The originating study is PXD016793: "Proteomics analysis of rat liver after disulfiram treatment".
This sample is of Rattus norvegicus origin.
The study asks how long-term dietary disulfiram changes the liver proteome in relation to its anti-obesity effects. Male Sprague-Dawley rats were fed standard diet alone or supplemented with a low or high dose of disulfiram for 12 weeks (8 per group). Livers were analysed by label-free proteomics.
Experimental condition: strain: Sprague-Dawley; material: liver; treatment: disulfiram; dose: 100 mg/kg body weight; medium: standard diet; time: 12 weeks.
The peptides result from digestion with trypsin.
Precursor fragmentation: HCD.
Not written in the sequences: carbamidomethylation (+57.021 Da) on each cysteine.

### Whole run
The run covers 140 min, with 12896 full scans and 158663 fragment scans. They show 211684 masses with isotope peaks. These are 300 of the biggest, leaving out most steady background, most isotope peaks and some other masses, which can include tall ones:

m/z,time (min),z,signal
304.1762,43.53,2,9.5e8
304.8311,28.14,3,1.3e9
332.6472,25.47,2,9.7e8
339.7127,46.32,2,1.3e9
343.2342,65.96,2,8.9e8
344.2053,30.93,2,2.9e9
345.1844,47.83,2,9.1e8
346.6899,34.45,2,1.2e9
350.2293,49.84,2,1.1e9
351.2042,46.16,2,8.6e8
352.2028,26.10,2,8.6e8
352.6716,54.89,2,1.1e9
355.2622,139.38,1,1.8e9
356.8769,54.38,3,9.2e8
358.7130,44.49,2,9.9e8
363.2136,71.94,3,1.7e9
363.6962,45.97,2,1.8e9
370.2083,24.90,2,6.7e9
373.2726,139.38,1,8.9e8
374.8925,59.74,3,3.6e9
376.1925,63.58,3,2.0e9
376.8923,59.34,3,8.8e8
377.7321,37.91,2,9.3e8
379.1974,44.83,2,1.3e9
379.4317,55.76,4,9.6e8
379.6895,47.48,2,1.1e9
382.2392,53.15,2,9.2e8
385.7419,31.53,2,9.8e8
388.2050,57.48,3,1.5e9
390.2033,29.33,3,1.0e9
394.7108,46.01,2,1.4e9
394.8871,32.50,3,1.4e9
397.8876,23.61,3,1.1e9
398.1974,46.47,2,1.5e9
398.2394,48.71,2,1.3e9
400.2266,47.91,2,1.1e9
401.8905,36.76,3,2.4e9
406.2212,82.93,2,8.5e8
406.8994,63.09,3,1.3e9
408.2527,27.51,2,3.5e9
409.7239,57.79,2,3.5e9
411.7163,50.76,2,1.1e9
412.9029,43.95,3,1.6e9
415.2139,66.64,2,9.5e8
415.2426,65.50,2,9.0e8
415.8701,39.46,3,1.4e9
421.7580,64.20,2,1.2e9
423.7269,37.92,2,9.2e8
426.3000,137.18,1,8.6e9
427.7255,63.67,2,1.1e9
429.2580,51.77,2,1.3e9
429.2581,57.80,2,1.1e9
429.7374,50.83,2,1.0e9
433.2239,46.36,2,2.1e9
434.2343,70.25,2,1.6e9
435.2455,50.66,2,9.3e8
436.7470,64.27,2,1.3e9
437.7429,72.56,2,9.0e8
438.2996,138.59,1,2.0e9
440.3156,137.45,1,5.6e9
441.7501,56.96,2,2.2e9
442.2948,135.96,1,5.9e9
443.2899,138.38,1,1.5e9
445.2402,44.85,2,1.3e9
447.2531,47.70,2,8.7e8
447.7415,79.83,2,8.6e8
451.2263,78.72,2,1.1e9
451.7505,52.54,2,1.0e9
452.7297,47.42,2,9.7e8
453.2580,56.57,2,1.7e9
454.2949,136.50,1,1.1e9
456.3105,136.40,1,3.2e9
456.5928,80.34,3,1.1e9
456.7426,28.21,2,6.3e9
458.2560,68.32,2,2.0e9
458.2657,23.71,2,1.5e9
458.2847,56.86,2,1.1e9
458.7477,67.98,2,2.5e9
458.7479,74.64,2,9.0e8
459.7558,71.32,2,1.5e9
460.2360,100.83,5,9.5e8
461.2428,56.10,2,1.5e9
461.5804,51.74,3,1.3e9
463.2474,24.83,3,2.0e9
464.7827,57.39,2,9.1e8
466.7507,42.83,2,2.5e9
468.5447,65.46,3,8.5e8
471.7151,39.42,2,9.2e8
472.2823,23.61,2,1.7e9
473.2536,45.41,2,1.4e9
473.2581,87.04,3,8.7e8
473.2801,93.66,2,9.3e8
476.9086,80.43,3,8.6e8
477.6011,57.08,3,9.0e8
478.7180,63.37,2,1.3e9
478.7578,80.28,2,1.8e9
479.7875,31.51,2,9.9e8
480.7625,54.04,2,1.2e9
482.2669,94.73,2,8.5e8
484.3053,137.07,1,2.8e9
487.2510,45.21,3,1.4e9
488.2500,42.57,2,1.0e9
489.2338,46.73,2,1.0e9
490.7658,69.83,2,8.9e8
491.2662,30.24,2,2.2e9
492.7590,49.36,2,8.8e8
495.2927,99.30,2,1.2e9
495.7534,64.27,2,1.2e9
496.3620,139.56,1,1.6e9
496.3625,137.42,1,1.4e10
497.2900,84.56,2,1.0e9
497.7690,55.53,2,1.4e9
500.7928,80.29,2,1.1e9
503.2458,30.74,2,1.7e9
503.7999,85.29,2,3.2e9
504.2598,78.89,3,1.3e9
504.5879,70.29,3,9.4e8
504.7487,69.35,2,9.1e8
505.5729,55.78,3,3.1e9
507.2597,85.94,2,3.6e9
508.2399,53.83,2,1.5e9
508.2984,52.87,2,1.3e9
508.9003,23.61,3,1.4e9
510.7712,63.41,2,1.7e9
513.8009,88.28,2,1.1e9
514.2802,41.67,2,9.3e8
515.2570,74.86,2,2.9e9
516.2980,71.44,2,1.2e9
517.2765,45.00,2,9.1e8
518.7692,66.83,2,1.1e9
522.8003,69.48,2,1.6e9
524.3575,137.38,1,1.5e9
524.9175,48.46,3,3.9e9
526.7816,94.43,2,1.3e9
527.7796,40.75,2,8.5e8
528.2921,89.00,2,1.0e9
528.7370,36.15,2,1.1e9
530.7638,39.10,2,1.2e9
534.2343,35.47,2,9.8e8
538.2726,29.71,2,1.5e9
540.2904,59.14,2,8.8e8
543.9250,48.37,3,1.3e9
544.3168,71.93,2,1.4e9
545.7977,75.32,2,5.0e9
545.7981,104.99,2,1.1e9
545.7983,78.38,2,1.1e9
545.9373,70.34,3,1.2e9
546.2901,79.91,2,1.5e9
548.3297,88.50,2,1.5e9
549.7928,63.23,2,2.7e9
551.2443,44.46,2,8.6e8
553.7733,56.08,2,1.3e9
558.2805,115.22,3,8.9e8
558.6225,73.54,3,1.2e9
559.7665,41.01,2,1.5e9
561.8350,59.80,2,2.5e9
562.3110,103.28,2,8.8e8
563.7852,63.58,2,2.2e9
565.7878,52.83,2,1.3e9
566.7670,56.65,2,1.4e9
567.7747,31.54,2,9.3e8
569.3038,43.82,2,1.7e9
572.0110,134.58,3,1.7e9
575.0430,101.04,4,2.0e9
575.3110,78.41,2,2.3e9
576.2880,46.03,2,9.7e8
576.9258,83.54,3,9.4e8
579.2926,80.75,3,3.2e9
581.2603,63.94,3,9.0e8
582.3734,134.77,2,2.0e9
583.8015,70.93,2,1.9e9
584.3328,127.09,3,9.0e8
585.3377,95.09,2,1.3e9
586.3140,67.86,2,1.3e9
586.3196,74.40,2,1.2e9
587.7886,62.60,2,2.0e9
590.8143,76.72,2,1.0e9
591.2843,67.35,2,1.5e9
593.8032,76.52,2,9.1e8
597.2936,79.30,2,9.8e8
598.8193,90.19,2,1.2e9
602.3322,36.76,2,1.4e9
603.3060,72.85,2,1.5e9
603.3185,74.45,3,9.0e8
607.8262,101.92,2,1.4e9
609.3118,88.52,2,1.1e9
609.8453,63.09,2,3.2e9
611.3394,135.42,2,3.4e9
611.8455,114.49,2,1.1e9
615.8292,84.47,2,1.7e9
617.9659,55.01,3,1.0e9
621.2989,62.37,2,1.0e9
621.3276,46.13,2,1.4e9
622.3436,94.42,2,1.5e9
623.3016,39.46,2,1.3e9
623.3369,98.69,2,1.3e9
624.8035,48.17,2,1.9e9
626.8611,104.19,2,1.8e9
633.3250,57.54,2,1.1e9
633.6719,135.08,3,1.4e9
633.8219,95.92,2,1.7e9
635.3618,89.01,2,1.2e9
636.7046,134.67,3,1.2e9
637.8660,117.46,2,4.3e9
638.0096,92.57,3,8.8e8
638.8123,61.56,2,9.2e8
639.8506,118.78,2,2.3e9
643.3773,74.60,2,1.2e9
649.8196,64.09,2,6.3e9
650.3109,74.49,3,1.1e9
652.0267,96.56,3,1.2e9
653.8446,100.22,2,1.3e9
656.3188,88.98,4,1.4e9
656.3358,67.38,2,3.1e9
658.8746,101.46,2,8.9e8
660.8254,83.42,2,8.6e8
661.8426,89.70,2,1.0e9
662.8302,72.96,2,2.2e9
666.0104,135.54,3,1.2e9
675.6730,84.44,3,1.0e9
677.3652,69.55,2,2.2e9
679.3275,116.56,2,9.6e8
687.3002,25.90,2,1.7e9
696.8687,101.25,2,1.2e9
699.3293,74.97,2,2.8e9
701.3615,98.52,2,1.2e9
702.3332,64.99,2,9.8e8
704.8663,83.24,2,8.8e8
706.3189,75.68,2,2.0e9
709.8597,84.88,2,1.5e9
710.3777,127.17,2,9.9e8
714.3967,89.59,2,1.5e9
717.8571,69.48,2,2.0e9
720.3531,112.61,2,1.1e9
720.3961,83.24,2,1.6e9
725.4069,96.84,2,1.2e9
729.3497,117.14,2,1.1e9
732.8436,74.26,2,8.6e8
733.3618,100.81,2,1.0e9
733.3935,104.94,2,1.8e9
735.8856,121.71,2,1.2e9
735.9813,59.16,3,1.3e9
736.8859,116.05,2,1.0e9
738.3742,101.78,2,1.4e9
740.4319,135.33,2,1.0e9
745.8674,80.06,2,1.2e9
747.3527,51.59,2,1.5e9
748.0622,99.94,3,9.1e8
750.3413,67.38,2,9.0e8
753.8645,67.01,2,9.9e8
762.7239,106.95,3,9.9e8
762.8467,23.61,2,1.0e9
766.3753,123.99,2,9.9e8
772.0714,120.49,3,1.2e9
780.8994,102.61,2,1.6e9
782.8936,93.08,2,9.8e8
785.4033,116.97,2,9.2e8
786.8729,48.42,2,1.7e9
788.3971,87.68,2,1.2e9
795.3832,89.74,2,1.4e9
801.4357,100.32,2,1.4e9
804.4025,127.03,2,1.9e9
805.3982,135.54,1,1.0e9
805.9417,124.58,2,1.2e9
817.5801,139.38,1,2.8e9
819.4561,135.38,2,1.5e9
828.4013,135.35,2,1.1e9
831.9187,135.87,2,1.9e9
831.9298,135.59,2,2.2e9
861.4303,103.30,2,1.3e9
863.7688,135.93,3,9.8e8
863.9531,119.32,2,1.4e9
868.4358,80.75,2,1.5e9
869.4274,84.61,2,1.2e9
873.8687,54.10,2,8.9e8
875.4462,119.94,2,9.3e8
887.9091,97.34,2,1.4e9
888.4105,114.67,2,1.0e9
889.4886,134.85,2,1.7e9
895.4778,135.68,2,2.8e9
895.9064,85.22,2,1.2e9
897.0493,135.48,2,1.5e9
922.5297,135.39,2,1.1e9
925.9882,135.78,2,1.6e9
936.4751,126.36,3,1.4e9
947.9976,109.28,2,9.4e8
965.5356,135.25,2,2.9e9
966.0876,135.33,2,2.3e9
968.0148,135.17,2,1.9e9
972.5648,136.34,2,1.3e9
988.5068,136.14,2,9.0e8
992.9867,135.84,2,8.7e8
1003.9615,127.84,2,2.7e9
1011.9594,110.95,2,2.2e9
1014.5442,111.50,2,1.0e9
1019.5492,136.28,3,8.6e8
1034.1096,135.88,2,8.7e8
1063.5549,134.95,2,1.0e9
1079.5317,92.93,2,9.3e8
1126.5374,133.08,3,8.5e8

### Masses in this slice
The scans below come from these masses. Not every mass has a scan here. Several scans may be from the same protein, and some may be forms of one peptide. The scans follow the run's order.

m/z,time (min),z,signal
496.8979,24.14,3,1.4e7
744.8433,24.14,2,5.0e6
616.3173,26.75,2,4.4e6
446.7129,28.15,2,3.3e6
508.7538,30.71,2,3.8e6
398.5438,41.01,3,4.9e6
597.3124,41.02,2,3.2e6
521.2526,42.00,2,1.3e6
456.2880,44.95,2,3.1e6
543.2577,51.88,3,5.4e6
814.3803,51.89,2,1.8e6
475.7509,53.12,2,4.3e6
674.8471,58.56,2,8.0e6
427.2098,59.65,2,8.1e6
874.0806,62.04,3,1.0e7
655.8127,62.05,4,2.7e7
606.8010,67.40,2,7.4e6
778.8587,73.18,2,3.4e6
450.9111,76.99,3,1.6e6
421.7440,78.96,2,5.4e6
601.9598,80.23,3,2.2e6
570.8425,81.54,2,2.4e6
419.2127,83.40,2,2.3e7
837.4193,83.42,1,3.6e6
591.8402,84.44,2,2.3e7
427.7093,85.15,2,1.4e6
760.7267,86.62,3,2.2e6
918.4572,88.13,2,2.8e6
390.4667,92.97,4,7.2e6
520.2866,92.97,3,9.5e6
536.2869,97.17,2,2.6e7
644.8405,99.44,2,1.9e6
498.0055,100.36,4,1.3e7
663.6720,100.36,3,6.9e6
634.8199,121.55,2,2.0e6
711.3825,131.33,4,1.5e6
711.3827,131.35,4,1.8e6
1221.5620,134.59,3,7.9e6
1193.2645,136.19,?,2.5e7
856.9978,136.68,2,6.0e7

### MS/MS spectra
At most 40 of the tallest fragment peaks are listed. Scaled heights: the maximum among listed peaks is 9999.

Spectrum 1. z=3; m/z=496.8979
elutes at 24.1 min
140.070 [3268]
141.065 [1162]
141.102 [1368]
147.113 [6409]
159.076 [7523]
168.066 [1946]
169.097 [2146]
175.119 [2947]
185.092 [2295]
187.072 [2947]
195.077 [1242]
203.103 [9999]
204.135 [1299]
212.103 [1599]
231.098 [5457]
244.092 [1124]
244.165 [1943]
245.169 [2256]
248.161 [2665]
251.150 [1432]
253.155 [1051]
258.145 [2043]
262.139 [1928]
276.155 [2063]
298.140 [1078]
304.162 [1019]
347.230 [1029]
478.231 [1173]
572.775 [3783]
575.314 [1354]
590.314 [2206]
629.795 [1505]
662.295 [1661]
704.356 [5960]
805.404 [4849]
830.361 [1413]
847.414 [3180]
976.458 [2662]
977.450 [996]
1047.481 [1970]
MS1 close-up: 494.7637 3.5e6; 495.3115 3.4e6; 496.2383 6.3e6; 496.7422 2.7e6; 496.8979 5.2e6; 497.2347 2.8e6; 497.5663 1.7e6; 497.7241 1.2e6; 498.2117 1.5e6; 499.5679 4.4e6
Plausible peptides:
1. TENPAEGKEQEEK	almost certain
Peak identities:
147.11,y1
203.10,y3^2
231.10,b2
258.15,y2-H2O
276.16,y2
298.14,int. PAE
572.78,y10^2
629.80,y11^2
662.30,y5
847.41,y7
976.46,y8
1047.48,y9

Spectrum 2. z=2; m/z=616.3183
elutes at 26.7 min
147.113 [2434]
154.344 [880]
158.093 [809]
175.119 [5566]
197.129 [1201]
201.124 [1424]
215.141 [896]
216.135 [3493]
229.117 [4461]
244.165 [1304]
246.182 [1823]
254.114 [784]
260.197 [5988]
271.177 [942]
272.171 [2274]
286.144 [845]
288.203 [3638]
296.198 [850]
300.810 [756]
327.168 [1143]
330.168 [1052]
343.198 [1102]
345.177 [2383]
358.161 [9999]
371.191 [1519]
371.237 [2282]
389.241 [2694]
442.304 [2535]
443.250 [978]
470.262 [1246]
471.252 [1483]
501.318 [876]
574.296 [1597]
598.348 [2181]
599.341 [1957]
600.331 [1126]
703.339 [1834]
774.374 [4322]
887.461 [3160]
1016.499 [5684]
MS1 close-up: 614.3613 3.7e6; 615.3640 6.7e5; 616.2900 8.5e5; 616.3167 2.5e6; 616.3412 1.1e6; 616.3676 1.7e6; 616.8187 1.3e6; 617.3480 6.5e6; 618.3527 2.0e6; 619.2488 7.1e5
Plausible peptides:
1. SKELAEQEAAR	almost certain
Peak identities:
158.09,y1-NH3
175.12,y1
216.14,b2
327.17,b3-H2O
345.18,b3
574.30,y5
703.34,y6
774.37,y7
887.46,y8
1016.50,y9

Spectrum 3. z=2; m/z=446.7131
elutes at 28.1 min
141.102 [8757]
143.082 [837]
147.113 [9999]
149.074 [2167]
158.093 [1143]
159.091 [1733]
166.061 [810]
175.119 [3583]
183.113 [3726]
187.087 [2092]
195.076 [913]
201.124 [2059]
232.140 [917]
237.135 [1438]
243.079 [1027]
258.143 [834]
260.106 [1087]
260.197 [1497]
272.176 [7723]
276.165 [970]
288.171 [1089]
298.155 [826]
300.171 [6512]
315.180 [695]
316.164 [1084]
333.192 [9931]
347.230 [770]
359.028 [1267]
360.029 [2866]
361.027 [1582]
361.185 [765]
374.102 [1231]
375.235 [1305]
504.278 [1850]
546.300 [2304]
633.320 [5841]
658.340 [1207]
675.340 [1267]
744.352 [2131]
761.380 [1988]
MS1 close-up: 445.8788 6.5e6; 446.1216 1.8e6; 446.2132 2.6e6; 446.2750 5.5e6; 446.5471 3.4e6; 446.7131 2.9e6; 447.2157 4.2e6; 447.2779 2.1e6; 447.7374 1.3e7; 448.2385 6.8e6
Plausible peptides:
1. MQEEVTR	almost certain
Peak identities:
158.09,y1-NH3
175.12,y1
243.08,b2-NH3
260.11,b2
276.17,y2
375.24,y3
504.28,y4
633.32,y5
744.35,y6-NH3
761.38,y6

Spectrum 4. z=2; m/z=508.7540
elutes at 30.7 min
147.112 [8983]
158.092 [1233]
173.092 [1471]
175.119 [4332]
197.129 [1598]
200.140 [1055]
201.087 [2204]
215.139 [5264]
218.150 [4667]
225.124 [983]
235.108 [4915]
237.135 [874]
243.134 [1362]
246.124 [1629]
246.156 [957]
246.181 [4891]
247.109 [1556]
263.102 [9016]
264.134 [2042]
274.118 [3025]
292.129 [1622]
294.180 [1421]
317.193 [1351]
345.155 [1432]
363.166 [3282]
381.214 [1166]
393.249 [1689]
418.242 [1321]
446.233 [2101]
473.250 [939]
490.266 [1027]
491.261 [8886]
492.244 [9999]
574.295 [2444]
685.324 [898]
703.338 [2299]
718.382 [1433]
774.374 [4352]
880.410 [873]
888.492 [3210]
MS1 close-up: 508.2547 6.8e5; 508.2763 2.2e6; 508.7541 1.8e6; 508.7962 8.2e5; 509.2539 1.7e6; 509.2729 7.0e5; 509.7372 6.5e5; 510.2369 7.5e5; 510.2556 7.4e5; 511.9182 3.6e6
Relative to scan 2, the neutral mass is about 215.13 Da lighter. The peaks in common include scan 2's y1, y5, y6 and y7.
Plausible peptides:
1. ELAEQEAAR	almost certain
Peak identities:
158.09,y1-NH3
175.12,y1
215.14,a2
225.12,b2-H2O
243.13,b2
246.16,y2
317.19,y3
446.23,y4
574.30,y5
685.32,y6-H2O
703.34,y6
774.37,y7

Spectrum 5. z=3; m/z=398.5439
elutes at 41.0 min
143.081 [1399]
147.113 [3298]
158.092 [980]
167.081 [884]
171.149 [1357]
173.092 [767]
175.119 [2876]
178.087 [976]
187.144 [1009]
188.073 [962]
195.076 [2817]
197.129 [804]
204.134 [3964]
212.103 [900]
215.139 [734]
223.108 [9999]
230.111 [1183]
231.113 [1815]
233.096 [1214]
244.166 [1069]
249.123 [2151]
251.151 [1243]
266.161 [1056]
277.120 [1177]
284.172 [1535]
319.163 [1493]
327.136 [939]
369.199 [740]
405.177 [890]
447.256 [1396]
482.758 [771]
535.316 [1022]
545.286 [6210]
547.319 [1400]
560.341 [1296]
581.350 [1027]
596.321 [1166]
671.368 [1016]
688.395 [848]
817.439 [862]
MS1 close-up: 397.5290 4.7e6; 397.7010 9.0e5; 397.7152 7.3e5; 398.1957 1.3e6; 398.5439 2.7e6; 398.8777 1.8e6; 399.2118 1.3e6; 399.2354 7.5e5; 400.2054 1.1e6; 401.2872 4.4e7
Plausible peptides:
1. TQFEQLKDGK	almost certain
Peak identities:
147.11,y1
204.13,y2
212.10,b2-H2O
230.11,b2
319.16,y3
405.18,int. QFE
447.26,y4
482.76,y8^2
560.34,y5
671.37,y6-NH3
688.40,y6
817.44,y7

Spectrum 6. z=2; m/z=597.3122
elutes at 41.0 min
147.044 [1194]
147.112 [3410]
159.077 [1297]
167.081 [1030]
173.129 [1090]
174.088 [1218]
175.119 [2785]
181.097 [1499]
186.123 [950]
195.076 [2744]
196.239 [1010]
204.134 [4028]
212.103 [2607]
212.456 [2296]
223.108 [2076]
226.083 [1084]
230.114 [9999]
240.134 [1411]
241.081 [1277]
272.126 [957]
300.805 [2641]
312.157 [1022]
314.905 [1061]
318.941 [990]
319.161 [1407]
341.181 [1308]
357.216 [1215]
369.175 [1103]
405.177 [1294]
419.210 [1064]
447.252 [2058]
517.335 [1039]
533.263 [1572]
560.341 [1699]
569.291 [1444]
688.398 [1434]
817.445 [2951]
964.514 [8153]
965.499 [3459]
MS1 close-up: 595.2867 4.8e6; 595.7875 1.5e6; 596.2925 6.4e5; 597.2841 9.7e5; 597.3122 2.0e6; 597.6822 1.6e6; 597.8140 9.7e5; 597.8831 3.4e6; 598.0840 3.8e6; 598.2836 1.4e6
Same neutral mass as scan 5, at another charge and at about the same time. The peaks in common include that scan's b2, y1, y2, y3, y4, y5, y6 and y7.
Plausible peptides:
1. TQFEQLKDGK	almost certain
Peak identities:
147.11,y1
186.12,y2-H2O
204.13,y2
212.10,b2-H2O
230.11,b2
319.16,y3
357.22,int. LKD
405.18,int. QFE
447.25,y4
560.34,y5
688.40,y6
817.45,y7
964.51,y8

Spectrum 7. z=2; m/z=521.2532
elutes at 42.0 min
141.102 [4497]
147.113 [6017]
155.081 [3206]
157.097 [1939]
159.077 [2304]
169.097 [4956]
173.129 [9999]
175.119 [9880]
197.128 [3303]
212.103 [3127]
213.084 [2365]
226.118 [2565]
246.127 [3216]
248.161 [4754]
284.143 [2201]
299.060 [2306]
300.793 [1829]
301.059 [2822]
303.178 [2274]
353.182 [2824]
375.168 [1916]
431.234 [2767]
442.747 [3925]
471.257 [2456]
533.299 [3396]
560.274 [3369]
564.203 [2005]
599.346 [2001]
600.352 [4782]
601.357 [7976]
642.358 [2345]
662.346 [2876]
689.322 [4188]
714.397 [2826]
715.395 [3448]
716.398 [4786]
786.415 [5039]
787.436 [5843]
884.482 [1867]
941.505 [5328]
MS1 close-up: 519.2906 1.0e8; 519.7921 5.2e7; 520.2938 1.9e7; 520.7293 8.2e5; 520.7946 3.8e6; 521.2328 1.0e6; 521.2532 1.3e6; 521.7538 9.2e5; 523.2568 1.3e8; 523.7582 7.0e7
Plausible peptides:
1. (pyro)-QLQEEQQR	almost certain
Peak identities:
175.12,y1
197.13,a2
303.18,y2
353.18,b3
431.23,y3
560.27,y4
689.32,y5

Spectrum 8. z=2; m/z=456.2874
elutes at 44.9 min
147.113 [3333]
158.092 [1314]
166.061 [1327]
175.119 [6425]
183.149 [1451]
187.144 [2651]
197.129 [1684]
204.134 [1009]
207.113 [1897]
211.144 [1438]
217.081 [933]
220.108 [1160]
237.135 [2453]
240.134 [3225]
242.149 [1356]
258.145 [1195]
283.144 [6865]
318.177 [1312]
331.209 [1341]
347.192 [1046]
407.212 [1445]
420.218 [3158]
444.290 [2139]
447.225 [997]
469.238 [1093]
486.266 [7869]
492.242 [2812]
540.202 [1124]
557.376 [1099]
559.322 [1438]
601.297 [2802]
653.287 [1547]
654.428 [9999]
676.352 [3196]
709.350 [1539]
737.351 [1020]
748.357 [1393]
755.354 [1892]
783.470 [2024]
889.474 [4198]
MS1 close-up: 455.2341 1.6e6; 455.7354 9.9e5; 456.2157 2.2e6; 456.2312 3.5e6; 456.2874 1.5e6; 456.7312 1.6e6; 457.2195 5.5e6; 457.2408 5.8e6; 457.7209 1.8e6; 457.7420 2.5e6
Plausible peptides:
1. KEPLIVGR	almost certain
Peak identities:
158.09,y1-NH3
175.12,y1
240.13,b2-H2O
258.15,b2
331.21,y3
444.29,y4
557.38,y5
654.43,y6
783.47,y7

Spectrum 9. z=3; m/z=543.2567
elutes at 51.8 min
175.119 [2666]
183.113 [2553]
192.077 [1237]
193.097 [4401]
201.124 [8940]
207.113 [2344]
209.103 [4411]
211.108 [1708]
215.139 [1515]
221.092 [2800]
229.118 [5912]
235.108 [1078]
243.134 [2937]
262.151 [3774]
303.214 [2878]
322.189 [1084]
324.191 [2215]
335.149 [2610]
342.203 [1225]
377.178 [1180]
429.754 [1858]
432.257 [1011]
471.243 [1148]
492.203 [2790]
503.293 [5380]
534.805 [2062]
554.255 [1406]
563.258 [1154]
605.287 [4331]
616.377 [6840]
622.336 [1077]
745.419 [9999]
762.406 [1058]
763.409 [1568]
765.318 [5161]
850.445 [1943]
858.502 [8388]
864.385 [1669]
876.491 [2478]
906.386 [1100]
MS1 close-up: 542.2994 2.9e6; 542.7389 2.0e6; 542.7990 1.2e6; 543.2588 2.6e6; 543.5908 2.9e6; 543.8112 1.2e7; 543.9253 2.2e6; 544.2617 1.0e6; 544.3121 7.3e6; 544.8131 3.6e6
Plausible peptides:
1. TLHSDPEGSVIDDSR	almost certain
Peak identities:
175.12,y1
215.14,b2
262.15,y2
377.18,y3
492.20,y4
554.26,b5
605.29,y5

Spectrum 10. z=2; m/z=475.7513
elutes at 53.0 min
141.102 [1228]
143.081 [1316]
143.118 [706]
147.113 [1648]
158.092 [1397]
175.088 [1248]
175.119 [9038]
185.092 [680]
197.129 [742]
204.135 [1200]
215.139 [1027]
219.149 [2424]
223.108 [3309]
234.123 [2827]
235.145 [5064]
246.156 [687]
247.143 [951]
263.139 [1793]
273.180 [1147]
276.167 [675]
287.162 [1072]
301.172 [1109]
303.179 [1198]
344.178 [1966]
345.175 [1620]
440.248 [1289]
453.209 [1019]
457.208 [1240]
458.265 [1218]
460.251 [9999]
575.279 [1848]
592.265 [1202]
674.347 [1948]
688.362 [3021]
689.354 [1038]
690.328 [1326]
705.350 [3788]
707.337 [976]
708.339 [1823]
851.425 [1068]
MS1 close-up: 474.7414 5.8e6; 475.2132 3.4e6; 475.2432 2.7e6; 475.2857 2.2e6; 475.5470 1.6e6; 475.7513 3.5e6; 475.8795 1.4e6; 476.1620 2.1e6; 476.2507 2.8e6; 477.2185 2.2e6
Plausible peptides:
1. VYLDPSTR	almost certain
Peak identities:
158.09,y1-NH3
175.12,y1
185.09,int. PS
235.15,a2
263.14,b2
276.17,y2
460.25,y4
575.28,y5
688.36,y6
851.43,y7

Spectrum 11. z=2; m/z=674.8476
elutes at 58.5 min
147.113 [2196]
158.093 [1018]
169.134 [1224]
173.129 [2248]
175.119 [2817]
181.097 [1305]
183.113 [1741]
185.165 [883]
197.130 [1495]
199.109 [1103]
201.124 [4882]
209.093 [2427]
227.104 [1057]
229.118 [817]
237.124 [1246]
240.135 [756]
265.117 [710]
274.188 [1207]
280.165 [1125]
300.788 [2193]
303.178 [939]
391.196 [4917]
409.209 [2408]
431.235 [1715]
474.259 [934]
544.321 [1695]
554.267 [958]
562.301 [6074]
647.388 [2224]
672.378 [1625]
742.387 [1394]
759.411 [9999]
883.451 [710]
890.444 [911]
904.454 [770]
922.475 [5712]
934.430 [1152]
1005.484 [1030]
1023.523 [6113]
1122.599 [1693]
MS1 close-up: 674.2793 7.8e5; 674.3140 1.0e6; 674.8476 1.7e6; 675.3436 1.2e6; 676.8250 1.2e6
Plausible peptides:
1. EPVTYSQLQQR	almost certain
Peak identities:
158.09,y1-NH3
169.13,int. PV-CO
173.13,int. VT-CO
175.12,y1
183.11,int. VT-H2O
197.13,int. PV
199.11,a2
201.12,int. VT
209.09,b2-H2O
227.10,b2
237.12,int. TY-CO
265.12,int. TY
303.18,y2
409.21,b4-H2O
431.24,y3
544.32,y4
672.38,y5
742.39,y6-NH3
759.41,y6
922.48,y7
1023.52,y8
1122.60,y9

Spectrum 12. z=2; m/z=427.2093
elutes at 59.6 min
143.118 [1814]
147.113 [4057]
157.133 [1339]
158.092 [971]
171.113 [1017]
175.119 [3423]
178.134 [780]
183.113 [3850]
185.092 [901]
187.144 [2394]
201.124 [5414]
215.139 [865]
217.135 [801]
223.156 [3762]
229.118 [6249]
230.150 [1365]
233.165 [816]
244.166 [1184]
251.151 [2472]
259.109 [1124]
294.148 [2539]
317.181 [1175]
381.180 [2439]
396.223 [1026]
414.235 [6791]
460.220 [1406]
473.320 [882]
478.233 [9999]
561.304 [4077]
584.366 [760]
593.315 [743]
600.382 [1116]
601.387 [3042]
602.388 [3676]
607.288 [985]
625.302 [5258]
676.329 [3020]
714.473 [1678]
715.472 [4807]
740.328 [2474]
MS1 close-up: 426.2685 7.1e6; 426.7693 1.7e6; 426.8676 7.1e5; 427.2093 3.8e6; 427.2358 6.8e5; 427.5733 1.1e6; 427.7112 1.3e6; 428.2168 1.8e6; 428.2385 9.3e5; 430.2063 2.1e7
Plausible peptides:
1. LDFPSM(ox)K	almost certain
Peak identities:
147.11,y1
201.12,a2
229.12,b2
230.15,y2-CH4SO
294.15,y2
317.18,y3-CH4SO
381.18,y3
414.24,y4-CH4SO
460.22,y4-H2O
478.23,y4
561.30,y5-CH4SO
607.29,y5-H2O
625.30,y5
676.33,y6-CH4SO
740.33,y6

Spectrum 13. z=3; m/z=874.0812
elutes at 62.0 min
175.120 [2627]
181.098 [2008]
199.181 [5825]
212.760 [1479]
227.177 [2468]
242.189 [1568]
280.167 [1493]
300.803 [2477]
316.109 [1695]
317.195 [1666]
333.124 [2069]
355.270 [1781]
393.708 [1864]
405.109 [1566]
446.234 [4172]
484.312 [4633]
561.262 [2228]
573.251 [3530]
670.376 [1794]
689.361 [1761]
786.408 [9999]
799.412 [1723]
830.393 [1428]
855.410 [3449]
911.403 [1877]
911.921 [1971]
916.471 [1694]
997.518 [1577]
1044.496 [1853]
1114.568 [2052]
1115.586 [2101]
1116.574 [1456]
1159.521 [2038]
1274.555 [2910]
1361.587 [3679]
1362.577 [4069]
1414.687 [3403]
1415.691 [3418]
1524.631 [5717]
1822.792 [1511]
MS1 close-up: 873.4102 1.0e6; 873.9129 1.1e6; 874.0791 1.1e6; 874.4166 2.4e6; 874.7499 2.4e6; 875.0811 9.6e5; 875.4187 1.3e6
Plausible peptides:
1. LLKEGEEPTVYSDDEEPKDEAAR	almost certain
Peak identities:
175.12,y1
199.18,a2
227.18,b2
317.20,y3
355.27,b3
393.71,y7^2
446.23,y4
484.31,b4
561.26,y5
670.38,b6
689.36,y6
786.41,y7
799.41,b7
911.40,y16^2
997.52,b9
1044.50,y9
1159.52,y10
1274.56,y11
1361.59,y12
1524.63,y13

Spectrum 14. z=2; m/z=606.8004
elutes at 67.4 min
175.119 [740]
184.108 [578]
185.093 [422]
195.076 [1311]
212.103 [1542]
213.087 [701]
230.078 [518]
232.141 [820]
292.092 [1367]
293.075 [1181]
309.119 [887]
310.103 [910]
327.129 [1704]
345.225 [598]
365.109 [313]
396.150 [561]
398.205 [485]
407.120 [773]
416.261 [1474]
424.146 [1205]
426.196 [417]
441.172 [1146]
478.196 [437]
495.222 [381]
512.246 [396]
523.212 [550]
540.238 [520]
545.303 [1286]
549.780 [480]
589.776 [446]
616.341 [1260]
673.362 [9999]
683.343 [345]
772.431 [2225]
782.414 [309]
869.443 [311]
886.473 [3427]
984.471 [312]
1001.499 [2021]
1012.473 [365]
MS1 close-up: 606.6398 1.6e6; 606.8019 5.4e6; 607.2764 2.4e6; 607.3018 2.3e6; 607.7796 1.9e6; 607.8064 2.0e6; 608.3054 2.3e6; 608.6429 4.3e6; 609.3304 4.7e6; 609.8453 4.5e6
Plausible peptides:
1. PNQEAQEAVAR	almost certain
Peak identities:
175.12,y1
184.11,a2
195.08,b2-NH3
212.10,b2
345.23,y3
416.26,y4
512.25,a5
523.21,b5-NH3
540.24,b5
545.30,y5
673.36,y6
984.47,y9-NH3
1001.50,y9

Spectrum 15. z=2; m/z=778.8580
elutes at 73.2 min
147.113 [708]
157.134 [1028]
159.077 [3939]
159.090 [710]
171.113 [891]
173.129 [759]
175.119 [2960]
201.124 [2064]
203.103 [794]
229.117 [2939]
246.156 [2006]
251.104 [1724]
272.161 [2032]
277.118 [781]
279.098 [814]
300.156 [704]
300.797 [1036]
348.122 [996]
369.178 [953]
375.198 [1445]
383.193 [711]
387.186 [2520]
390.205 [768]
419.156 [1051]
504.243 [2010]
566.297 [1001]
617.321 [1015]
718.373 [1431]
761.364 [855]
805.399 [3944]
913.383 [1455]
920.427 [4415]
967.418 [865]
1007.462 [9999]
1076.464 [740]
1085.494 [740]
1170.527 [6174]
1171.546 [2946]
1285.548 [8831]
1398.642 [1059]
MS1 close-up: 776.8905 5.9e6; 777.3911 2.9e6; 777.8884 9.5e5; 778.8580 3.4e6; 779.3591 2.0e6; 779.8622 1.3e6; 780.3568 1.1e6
Plausible peptides:
1. SAIDYSDSTLEEAR	almost certain
Peak identities:
159.08,b2
175.12,y1
201.12,int. ID-CO
229.12,int. ID
246.16,y2
251.10,int. YS
272.16,b3
279.10,int. DY
300.16,int. AID
369.18,b4-H2O
375.20,y3
387.19,b4
504.24,y4
617.32,y5
718.37,y6
805.40,y7
920.43,y8
1007.46,y9
1170.53,y10
1285.55,y11
1398.64,y12

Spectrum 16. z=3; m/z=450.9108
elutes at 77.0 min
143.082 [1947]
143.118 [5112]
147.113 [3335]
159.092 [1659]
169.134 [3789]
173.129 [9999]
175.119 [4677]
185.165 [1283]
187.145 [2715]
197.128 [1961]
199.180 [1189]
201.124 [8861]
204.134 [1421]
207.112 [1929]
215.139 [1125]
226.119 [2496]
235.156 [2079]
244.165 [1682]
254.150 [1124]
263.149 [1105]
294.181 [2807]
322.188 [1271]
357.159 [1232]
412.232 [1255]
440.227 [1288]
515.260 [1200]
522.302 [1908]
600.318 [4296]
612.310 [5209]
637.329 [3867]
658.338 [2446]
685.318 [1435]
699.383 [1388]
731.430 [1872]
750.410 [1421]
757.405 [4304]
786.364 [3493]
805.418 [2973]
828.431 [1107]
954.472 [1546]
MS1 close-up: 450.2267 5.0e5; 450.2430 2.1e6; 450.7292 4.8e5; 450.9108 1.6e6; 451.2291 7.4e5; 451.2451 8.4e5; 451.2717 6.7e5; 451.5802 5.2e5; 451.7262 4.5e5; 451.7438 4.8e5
Plausible peptides:
1. LSPVGWVPSSHGK	almost certain
Peak identities:
147.11,y1
159.09,imm(W)
173.13,a2
201.12,b2
204.13,y2
254.15,int. PVG
440.23,y8-H2O^2
515.26,y5
612.31,y6
954.47,y9

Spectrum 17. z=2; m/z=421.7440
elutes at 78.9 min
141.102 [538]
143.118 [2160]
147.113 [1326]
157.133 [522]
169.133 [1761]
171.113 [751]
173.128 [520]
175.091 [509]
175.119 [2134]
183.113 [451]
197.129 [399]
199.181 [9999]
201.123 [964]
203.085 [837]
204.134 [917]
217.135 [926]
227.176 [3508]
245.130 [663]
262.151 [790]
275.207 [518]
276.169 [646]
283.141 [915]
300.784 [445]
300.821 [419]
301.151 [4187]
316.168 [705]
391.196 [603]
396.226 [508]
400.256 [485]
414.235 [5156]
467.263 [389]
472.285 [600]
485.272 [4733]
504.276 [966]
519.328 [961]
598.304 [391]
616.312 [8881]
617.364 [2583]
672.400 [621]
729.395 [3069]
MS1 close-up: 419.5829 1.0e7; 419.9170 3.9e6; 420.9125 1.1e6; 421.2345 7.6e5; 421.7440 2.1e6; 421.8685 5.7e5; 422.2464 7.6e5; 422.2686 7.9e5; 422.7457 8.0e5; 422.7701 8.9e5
Plausible peptides:
1. ILMAIN(-nh3)GK	more likely than not
Peak identities:
147.11,y1
175.09,int. MA-CO
199.18,a2
203.09,int. MA
204.13,y2
217.14,int. LM-CO
227.18,b2
245.13,int. LM
283.14,y3-H2O
301.15,y3
316.17,int. LMA
396.23,y4-H2O
414.24,y4
485.27,y5
616.31,y6
729.40,y7

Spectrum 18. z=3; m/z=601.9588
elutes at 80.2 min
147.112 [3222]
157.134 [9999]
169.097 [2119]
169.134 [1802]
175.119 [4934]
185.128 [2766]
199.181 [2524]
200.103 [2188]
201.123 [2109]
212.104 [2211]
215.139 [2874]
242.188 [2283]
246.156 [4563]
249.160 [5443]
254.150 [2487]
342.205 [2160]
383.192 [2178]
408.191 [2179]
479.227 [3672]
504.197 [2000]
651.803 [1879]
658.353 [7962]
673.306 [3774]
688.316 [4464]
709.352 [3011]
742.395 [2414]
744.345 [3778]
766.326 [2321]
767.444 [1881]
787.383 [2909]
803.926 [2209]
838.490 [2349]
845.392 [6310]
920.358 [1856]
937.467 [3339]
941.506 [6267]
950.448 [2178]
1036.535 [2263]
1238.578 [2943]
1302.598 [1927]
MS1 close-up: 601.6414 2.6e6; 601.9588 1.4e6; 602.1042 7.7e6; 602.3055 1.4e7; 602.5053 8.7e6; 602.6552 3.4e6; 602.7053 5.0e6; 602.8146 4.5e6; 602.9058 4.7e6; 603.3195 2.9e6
Plausible peptides:
1. RDDNSGQM(ox)LLPLSDAR	highly likely
Peak identities:
175.12,y1
246.16,y2
658.35,y6
709.35,y13^2
920.36,b8

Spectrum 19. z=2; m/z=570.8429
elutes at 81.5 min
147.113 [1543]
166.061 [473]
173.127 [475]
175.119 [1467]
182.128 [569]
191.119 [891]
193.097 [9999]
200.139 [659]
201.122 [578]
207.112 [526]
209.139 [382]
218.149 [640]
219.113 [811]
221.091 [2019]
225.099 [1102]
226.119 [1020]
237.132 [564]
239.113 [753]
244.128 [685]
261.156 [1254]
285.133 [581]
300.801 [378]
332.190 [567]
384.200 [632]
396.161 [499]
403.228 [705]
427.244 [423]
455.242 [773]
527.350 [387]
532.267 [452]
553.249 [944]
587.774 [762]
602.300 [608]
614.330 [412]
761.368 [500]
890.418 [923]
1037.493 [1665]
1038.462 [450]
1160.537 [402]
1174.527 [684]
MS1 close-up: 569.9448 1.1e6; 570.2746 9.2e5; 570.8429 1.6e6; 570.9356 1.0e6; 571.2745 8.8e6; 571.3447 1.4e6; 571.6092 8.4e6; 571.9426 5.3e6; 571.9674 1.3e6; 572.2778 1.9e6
Plausible peptides:
1. HTVLYPLVAK	highly likely
Peak identities:
147.11,y1
200.14,y2-H2O
201.12,y2-NH3
218.15,y2
239.11,b2
527.35,y5
614.33,b5
Further peaks fit a co-eluting peptide: GYAFVHFETQEAANK [z=3] - b2 221.09, y2 261.16, y3 332.19, y4 403.23, y5 532.27, y8 890.42

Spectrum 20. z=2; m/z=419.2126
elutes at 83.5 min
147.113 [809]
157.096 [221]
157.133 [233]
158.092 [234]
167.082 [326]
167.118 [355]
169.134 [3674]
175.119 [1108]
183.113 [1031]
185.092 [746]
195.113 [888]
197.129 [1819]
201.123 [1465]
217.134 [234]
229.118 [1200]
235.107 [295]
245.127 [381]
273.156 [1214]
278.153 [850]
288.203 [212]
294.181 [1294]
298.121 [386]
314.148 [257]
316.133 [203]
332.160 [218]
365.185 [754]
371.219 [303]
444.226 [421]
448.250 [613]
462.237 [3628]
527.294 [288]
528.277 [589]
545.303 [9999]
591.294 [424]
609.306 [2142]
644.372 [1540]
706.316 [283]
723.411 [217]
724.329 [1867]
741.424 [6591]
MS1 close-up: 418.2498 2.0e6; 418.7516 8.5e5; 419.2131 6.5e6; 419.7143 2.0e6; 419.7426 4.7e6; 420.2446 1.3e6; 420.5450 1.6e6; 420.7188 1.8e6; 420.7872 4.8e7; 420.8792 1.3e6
Relative to scan 12, this peptide measures about 15.99 Da lighter. Shared peaks include scan 12's b2 and y1. Moved by the same mass: that scan's y2 to 278.15, y3 to 365.19, y4 to 462.24, y5 to 609.31, y6 to 724.33.
Plausible peptides:
1. LDFPSMK	almost certain
Peak identities:
147.11,y1
201.12,a2
229.12,b2
278.15,y2
298.12,int. PSM-H2O
314.15,int. FPS-H2O
316.13,int. PSM
332.16,int. FPS
365.19,y3
444.23,y4-H2O
462.24,y4
591.29,y5-H2O
609.31,y5
706.32,y6-H2O
724.33,y6

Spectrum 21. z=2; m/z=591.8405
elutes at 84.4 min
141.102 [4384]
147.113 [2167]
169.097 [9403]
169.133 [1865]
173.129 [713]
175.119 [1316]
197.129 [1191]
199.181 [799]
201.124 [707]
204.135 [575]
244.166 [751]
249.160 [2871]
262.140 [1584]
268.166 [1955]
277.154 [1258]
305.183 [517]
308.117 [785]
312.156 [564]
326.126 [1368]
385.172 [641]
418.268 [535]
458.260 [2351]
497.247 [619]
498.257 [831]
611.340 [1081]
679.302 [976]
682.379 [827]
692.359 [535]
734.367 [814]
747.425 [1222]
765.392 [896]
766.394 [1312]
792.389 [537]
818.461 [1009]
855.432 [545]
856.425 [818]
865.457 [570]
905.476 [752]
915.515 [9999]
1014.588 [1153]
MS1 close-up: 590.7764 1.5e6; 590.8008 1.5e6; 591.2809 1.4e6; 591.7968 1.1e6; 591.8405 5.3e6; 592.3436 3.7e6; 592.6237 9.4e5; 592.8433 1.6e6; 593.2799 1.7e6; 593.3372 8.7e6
Plausible peptides:
1. APVPASELLASK	almost certain
Peak identities:
141.10,a2
147.11,y1
169.10,b2
169.13,int. PV-CO
197.13,int. PV
268.17,b3
305.18,y3
385.17,int. PASE
418.27,y4
458.26,y9^2
498.26,int. PASEL
611.34,int. PASELL
747.43,y7
818.46,y8
915.52,y9
1014.59,y10

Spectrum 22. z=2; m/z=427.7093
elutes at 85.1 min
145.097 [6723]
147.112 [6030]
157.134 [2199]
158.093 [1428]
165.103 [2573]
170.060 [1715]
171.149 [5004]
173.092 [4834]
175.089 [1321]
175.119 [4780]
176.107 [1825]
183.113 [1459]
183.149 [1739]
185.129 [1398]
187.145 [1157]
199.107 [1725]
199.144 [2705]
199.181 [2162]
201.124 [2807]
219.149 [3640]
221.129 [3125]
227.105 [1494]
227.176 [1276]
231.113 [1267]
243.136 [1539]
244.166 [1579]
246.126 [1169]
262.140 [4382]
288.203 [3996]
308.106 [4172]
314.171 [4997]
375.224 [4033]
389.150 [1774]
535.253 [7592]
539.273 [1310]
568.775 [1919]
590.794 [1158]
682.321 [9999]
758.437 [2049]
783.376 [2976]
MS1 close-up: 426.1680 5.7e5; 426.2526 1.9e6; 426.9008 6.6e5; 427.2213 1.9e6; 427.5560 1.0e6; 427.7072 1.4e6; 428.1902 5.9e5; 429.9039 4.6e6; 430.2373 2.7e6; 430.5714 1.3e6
Plausible peptides:
1. ATFCLDK	almost certain
Peak identities:
145.10,a2
147.11,y1
173.09,b2
262.14,y2
375.22,y3
389.15,int. CLD
535.25,y4
682.32,y5
783.38,y6

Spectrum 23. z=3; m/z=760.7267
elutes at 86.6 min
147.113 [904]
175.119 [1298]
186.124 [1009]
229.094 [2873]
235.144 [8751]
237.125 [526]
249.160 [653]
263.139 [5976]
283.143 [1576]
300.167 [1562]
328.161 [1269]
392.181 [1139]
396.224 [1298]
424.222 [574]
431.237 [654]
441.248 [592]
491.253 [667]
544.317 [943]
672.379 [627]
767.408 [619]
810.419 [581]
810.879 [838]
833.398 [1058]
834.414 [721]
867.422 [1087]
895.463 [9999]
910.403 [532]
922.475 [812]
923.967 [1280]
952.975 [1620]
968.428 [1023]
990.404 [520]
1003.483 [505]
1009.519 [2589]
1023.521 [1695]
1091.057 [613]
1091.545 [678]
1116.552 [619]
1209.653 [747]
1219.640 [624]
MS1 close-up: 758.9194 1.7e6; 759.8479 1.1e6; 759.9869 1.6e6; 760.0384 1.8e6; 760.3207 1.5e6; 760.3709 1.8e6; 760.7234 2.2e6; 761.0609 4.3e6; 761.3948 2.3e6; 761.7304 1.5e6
Against scan 11, the neutral mass is about 931.48 Da heavier. Shared peaks include that scan's y1, y3, y4, y5, y7 and y8.
Plausible peptides:
1. VYLDPSTREPVTYSQLQQR	almost certain
Peak identities:
175.12,y1
235.14,a2
263.14,b2
392.18,int. YLD
431.24,y3
491.25,b4
544.32,y4
672.38,y5
895.46,y15^2
922.48,y7
952.98,y16^2
1009.52,y17^2
1023.52,y8
1091.06,y18^2
1219.64,y10

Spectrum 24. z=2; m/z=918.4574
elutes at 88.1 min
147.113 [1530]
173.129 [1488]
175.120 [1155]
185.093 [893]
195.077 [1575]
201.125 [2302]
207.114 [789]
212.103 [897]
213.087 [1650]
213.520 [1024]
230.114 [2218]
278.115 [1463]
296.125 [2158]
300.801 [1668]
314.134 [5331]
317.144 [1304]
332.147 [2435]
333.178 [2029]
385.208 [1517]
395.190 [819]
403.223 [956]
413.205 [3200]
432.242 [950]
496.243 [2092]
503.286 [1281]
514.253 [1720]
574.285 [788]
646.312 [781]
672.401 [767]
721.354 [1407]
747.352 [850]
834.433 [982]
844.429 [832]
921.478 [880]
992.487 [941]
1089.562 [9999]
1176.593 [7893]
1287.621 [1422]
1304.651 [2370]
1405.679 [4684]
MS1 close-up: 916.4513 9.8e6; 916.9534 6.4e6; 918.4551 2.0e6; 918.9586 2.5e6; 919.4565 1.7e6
Plausible peptides:
1. ETTVTQSPASLSMAVGEK	almost certain
Peak identities:
147.11,y1
173.13,int. TV-CO
185.09,int. SP
201.13,int. TV
212.10,int. TQ-H2O
213.09,b2-H2O
230.11,int. TQ
314.13,b3-H2O
317.14,int. TQS
332.15,b3
333.18,y3
413.21,b4-H2O
432.24,y4
503.29,y5
514.25,b5-H2O
721.35,y7
747.35,b7
834.43,y8
921.48,y9
1089.56,y11
1176.59,y12
1287.62,y13-NH3
1304.65,y13
1405.68,y14

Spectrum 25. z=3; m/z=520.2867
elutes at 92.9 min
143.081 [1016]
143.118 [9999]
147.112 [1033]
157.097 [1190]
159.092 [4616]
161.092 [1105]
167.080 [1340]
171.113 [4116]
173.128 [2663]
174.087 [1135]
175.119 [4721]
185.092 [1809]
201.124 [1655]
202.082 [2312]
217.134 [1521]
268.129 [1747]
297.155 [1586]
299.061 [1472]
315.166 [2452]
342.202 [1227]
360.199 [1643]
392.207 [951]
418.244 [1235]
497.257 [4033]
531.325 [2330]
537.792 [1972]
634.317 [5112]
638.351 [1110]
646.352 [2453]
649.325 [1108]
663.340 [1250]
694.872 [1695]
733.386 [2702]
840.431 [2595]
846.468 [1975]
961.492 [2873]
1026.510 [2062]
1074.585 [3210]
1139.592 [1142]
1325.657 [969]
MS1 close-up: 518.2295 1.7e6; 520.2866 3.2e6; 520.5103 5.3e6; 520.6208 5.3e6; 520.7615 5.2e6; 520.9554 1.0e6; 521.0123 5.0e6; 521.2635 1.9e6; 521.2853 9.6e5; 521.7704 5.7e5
Plausible peptides:
1. AVNSILDLVHHANR	almost certain
Peak identities:
143.12,a2
171.11,b2
173.13,int. SI-CO
174.09,int. NS-CO
175.12,y1
201.12,int. SI
202.08,int. NS
268.13,b3-NH3
297.16,int. NSI-H2O
315.17,int. NSI
342.20,int. ILD
360.20,y3
497.26,y4
537.79,y9^2
634.32,y5
694.87,y12^2
733.39,y6
846.47,y7
961.49,y8
1074.59,y9
Further peaks fit a co-eluting peptide: FPSTPSHWLWGHDLKDR [z=4] - y3 418.24, y4 531.33, y5 646.35, y7 840.43, y8 1026.51, y9 1139.59

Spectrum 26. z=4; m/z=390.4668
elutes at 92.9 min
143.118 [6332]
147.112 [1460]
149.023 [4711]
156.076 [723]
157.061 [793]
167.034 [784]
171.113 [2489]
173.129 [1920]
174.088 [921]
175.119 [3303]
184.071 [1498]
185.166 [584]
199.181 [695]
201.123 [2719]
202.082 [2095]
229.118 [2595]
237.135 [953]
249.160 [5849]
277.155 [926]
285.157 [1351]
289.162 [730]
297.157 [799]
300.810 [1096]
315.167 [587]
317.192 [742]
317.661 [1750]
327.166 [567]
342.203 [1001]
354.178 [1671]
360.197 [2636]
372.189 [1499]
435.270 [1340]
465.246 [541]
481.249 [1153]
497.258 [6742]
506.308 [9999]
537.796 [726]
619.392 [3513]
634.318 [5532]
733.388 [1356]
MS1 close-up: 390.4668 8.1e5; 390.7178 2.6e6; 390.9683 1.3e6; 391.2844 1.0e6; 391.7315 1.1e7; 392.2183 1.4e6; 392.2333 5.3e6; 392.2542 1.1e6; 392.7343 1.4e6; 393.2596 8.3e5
The same neutral mass as scan 25, in a different charge state and at about the same time. Shared peaks include scan 25's b2, y1, y3, y4, y5, y6 and y9^2.
Plausible peptides:
1. AVNSILDLVHHANR	almost certain
Peak identities:
143.12,a2
171.11,b2
173.13,int. SI-CO
174.09,int. NS-CO
175.12,y1
184.07,int. NS-H2O
201.12,int. SI
202.08,int. NS
229.12,int. LD
237.14,int. VH
285.16,b3
289.16,y2
297.16,int. NSI-H2O
315.17,int. NSI
317.66,y5^2
342.20,int. ILD
354.18,b4-H2O
360.20,y3
372.19,b4
465.25,int. DLVH
481.25,y8^2
497.26,y4
537.80,y9^2
634.32,y5
733.39,y6

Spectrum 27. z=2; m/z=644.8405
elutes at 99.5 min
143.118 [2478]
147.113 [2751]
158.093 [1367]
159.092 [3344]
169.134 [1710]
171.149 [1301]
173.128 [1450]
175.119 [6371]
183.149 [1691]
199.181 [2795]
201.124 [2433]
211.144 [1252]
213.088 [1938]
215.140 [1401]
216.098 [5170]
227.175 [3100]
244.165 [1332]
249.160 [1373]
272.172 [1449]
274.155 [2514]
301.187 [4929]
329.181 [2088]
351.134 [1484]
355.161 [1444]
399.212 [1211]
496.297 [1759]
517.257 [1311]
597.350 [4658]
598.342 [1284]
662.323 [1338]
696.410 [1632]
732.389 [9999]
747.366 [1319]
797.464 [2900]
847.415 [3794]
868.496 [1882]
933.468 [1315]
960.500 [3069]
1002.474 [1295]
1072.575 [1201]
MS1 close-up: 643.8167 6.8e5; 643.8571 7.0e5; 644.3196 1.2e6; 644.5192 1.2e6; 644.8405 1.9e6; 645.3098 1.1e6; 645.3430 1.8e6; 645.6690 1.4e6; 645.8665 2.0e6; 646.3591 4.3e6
Plausible peptides:
1. TGGIIDPVHSHR	almost certain
Peak identities:
158.09,y1-NH3
175.12,y1
216.10,b3
301.19,a4
329.18,b4
399.21,y3
732.39,y6
847.42,y7
960.50,y8

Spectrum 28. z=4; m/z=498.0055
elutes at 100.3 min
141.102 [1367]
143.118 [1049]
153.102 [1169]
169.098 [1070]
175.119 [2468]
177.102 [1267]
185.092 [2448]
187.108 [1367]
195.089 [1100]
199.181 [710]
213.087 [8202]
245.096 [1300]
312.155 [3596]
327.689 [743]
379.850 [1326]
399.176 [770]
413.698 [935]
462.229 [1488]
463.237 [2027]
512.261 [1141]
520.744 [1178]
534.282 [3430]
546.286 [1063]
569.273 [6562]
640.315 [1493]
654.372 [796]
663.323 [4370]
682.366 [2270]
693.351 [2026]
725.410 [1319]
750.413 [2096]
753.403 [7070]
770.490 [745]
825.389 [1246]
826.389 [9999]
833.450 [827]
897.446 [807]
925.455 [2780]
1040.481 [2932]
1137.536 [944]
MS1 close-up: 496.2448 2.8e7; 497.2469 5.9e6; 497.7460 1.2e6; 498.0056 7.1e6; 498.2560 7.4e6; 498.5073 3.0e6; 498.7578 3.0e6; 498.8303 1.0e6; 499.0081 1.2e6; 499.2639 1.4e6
Plausible peptides:
1. GFGHIGIAVPDVYEACKR	almost certain
Peak identities:
175.12,y1
177.10,a2
185.09,int. PD-CO
195.09,int. GH
213.09,int. PD
312.16,int. VPD
379.85,y9^3
399.18,b4
413.70,y6^2
512.26,b5
520.74,y8^2
534.28,y4
654.37,a7
663.32,y5
682.37,b7
725.41,a8
753.40,b8
826.39,y6
925.46,y7
1040.48,y8
1137.54,y9

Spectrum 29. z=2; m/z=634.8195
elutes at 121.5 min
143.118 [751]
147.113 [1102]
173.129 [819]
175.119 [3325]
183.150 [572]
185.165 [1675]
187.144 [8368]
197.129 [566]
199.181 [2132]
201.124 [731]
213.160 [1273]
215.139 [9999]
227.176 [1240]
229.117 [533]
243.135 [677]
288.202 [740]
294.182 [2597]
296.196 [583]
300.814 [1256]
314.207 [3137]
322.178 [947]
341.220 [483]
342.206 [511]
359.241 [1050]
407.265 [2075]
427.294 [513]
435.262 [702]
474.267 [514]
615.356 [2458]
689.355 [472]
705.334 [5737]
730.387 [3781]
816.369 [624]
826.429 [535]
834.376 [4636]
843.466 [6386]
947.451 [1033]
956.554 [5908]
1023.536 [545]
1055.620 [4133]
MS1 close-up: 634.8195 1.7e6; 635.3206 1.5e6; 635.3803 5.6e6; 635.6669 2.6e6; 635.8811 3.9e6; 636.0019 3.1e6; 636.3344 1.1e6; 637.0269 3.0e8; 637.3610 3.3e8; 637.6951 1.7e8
Plausible peptides:
1. (pyro)-QPLLEACDALR	almost certain
Peak identities:
175.12,y1
288.20,y2
294.18,a3
322.18,b3
359.24,y3
407.27,a4
435.26,b4
474.27,y4
705.33,y6
816.37,y7-H2O
834.38,y7
947.45,y8

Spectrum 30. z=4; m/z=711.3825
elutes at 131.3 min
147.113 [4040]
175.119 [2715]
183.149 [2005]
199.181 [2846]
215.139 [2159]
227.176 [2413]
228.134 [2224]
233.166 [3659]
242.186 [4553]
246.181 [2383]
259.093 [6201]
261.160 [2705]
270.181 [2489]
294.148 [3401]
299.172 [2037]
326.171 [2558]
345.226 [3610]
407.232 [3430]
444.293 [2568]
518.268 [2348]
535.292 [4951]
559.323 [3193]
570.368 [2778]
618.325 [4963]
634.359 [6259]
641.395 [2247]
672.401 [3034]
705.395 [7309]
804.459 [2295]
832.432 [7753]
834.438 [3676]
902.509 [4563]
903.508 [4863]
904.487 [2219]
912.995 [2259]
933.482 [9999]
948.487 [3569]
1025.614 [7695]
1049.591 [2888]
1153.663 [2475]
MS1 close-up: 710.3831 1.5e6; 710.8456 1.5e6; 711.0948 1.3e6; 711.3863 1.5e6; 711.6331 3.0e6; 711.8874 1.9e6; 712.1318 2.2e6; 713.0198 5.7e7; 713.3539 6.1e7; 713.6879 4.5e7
Plausible peptides:
1. KFNIDPLITHTLTLSEANEAVQLM(ox)K	highly likely
Peak identities:
147.11,y1
294.15,y2
299.17,int. AVQ
326.17,int. IDP
407.23,y3
518.27,y4-NH3
535.29,y4
618.33,b5
634.36,y5
641.40,y6-CH4SO
705.40,y6
804.46,b14^2
832.43,y15^2
834.44,y7
948.49,y8

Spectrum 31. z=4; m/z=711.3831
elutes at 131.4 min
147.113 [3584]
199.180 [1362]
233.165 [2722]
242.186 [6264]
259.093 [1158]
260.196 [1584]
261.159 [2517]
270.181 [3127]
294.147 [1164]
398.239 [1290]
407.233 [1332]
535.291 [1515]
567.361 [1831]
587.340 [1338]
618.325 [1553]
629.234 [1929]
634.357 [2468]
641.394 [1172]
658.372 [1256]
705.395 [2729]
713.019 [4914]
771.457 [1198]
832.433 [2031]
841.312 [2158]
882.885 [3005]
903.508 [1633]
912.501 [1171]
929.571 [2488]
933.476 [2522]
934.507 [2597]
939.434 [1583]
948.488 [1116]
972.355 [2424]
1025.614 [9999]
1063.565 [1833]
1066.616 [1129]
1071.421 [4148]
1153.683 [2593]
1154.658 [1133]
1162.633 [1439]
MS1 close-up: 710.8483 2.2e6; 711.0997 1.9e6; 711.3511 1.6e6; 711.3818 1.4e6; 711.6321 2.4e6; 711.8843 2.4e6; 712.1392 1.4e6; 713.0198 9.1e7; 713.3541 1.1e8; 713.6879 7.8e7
The same precursor as scan 30 and at about the same time. Shared peaks include scan 30's y1, y2, y3, y4, y5, y6, y8 and y15^2.
Plausible peptides:
1. KFNIDPLITHTLTLSEANEAVQLM(ox)K	highly likely
Peak identities:
147.11,y1
294.15,y2
407.23,y3
535.29,y4
618.33,b5
634.36,y5
641.39,y6-CH4SO
705.40,y6
832.43,y15^2
912.50,b16^2
948.49,y8
1162.63,b10-NH3

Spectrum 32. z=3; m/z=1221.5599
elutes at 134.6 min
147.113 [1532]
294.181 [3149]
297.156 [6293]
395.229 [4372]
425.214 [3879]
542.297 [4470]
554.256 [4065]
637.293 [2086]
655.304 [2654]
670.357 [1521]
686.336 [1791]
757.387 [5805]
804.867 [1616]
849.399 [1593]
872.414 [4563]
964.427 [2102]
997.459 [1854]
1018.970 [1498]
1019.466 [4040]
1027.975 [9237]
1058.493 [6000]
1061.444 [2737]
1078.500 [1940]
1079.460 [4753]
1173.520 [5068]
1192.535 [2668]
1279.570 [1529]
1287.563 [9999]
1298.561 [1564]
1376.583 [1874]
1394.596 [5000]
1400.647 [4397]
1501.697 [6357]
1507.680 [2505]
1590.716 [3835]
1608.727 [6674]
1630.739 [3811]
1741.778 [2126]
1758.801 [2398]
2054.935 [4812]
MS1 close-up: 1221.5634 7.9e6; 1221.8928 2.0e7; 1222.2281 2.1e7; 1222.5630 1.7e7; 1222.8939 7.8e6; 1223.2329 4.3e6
Plausible peptides:
1. EALKDEYDDLSDLTPAQQETLNDWDSQFTFK	almost certain
Peak identities:
147.11,y1
294.18,y2
297.16,int. PAQ
395.23,y3
425.21,int. PAQQ
542.30,y4
554.26,int. PAQQE
655.30,int. PAQQET
670.36,y5
686.34,b6
757.39,y6
804.87,b14^2
849.40,b7
872.41,y7
964.43,b8
1018.97,y17-H2O^2
1019.47,y17-NH3^2
1027.98,y17^2
1058.49,y8
1061.44,b9-H2O
1078.50,y18^2
1079.46,b9
1173.52,y9
1192.54,b10
1279.57,b11
1287.56,y10
1376.58,b12-H2O
1394.60,b12
1400.65,y11
1501.70,y12
1507.68,b13
1590.72,b14-H2O
1608.73,b14
1630.74,y13
1741.78,y14-NH3
1758.80,y14
2054.94,y17

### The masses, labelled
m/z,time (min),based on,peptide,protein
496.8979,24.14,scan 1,TENPAEGKEQEEK,Matr3
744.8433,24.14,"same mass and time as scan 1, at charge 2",TENPAEGKEQEEK,Matr3
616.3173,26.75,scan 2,SKELAEQEAAR,Plec
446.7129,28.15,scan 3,MQEEVTR,Plec
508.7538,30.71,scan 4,ELAEQEAAR,Plec
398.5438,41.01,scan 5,TQFEQLKDGK,Plec
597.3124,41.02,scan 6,TQFEQLKDGK,Plec
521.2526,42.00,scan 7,(pyro)-QLQEEQQR,Plec
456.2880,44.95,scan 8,KEPLIVGR,Cars2
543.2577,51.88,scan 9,TLHSDPEGSVIDDSR,Aip
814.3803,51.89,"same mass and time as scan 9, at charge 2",TLHSDPEGSVIDDSR,Aip
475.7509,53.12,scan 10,VYLDPSTR,Plec
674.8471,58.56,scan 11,EPVTYSQLQQR,Plec
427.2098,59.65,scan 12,LDFPSM(ox)K,Glo1
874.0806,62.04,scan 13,LLKEGEEPTVYSDDEEPKDEAAR,Pgrmc1
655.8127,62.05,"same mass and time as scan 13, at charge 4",LLKEGEEPTVYSDDEEPKDEAAR,Pgrmc1
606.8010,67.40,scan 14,PNQEAQEAVAR,Plec
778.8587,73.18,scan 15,SAIDYSDSTLEEAR,Cars2
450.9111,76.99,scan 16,LSPVGWVPSSHGK,Cdc42ep1
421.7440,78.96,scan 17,ILMAIN(-nh3)GK (uncertain),"Pgrmc1, if the peptide is right"
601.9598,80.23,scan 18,RDDNSGQM(ox)LLPLSDAR,Plec
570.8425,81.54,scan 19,HTVLYPLVAK,Aip
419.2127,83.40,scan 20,LDFPSMK,Glo1
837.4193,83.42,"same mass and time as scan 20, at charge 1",LDFPSMK,Glo1
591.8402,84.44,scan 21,APVPASELLASK,Plec
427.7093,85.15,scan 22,ATFCLDK,Pgrmc1 (or a close relative)
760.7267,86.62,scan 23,VYLDPSTREPVTYSQLQQR,Plec
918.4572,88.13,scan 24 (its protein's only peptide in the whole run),ETTVTQSPASLSMAVGEK,Ig-like domain-containing protein (A0A8I6AQD7) (rests on one peptide)
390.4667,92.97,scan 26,AVNSILDLVHHANR,Cars2
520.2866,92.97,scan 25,AVNSILDLVHHANR,Cars2
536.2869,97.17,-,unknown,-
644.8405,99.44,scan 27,TGGIIDPVHSHR,Plec
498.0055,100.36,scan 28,GFGHIGIAVPDVYEACKR,Glo1
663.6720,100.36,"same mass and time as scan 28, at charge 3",GFGHIGIAVPDVYEACKR,Glo1
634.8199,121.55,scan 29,(pyro)-QPLLEACDALR,Cars2
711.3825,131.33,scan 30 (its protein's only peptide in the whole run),KFNIDPLITHTLTLSEANEAVQLM(ox)K,Adh1c (rests on one peptide)
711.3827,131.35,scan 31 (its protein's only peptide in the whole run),KFNIDPLITHTLTLSEANEAVQLM(ox)K,Adh1c (rests on one peptide)
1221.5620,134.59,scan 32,EALKDEYDDLSDLTPAQQETLNDWDSQFTFK,Pgrmc1
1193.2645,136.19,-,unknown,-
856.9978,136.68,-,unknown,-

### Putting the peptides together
- Scans 2, 3, 4, 5, 6, 7, 10, 11, 14, 18, 21, 23 and 27: 12 peptides of Plectin (Plec, P30427). These scans cover residues 1001-1011, 1537-1543, 2101-2111, 2669-2676, 2952-2963, 3320-3338, 3450-3461, 3466-3475 and 4006-4021 of its 4687 residues.
- Scans 8, 15, 25, 26 and 29: 4 peptides of cysteine--tRNA ligase (Cars2, A0A8I5ZXZ9). These scans cover residues 121-128, 410-423, 478-491 and 579-589 of its 626 residues.
- Scans 9 and 19: 2 peptides of AH receptor-interacting protein (Aip, Q5FWY5). These scans cover residues 40-54 and 94-103 of its 330 residues.
- Scans 12, 20 and 28: 2 peptides of Lactoylglutathione lyase (Glo1, Q6P7Q4). These scans cover residues 61-67 and 124-141 of its 184 residues.
- Scans 13, 22 and 32: 3 peptides of Membrane-associated progesterone receptor component 1 (Pgrmc1, P70580). These scans cover residues 126-163 and 170-192 of its 195 residues. 1 of the peptides could also come from a close relative. Scan 17 may belong here too.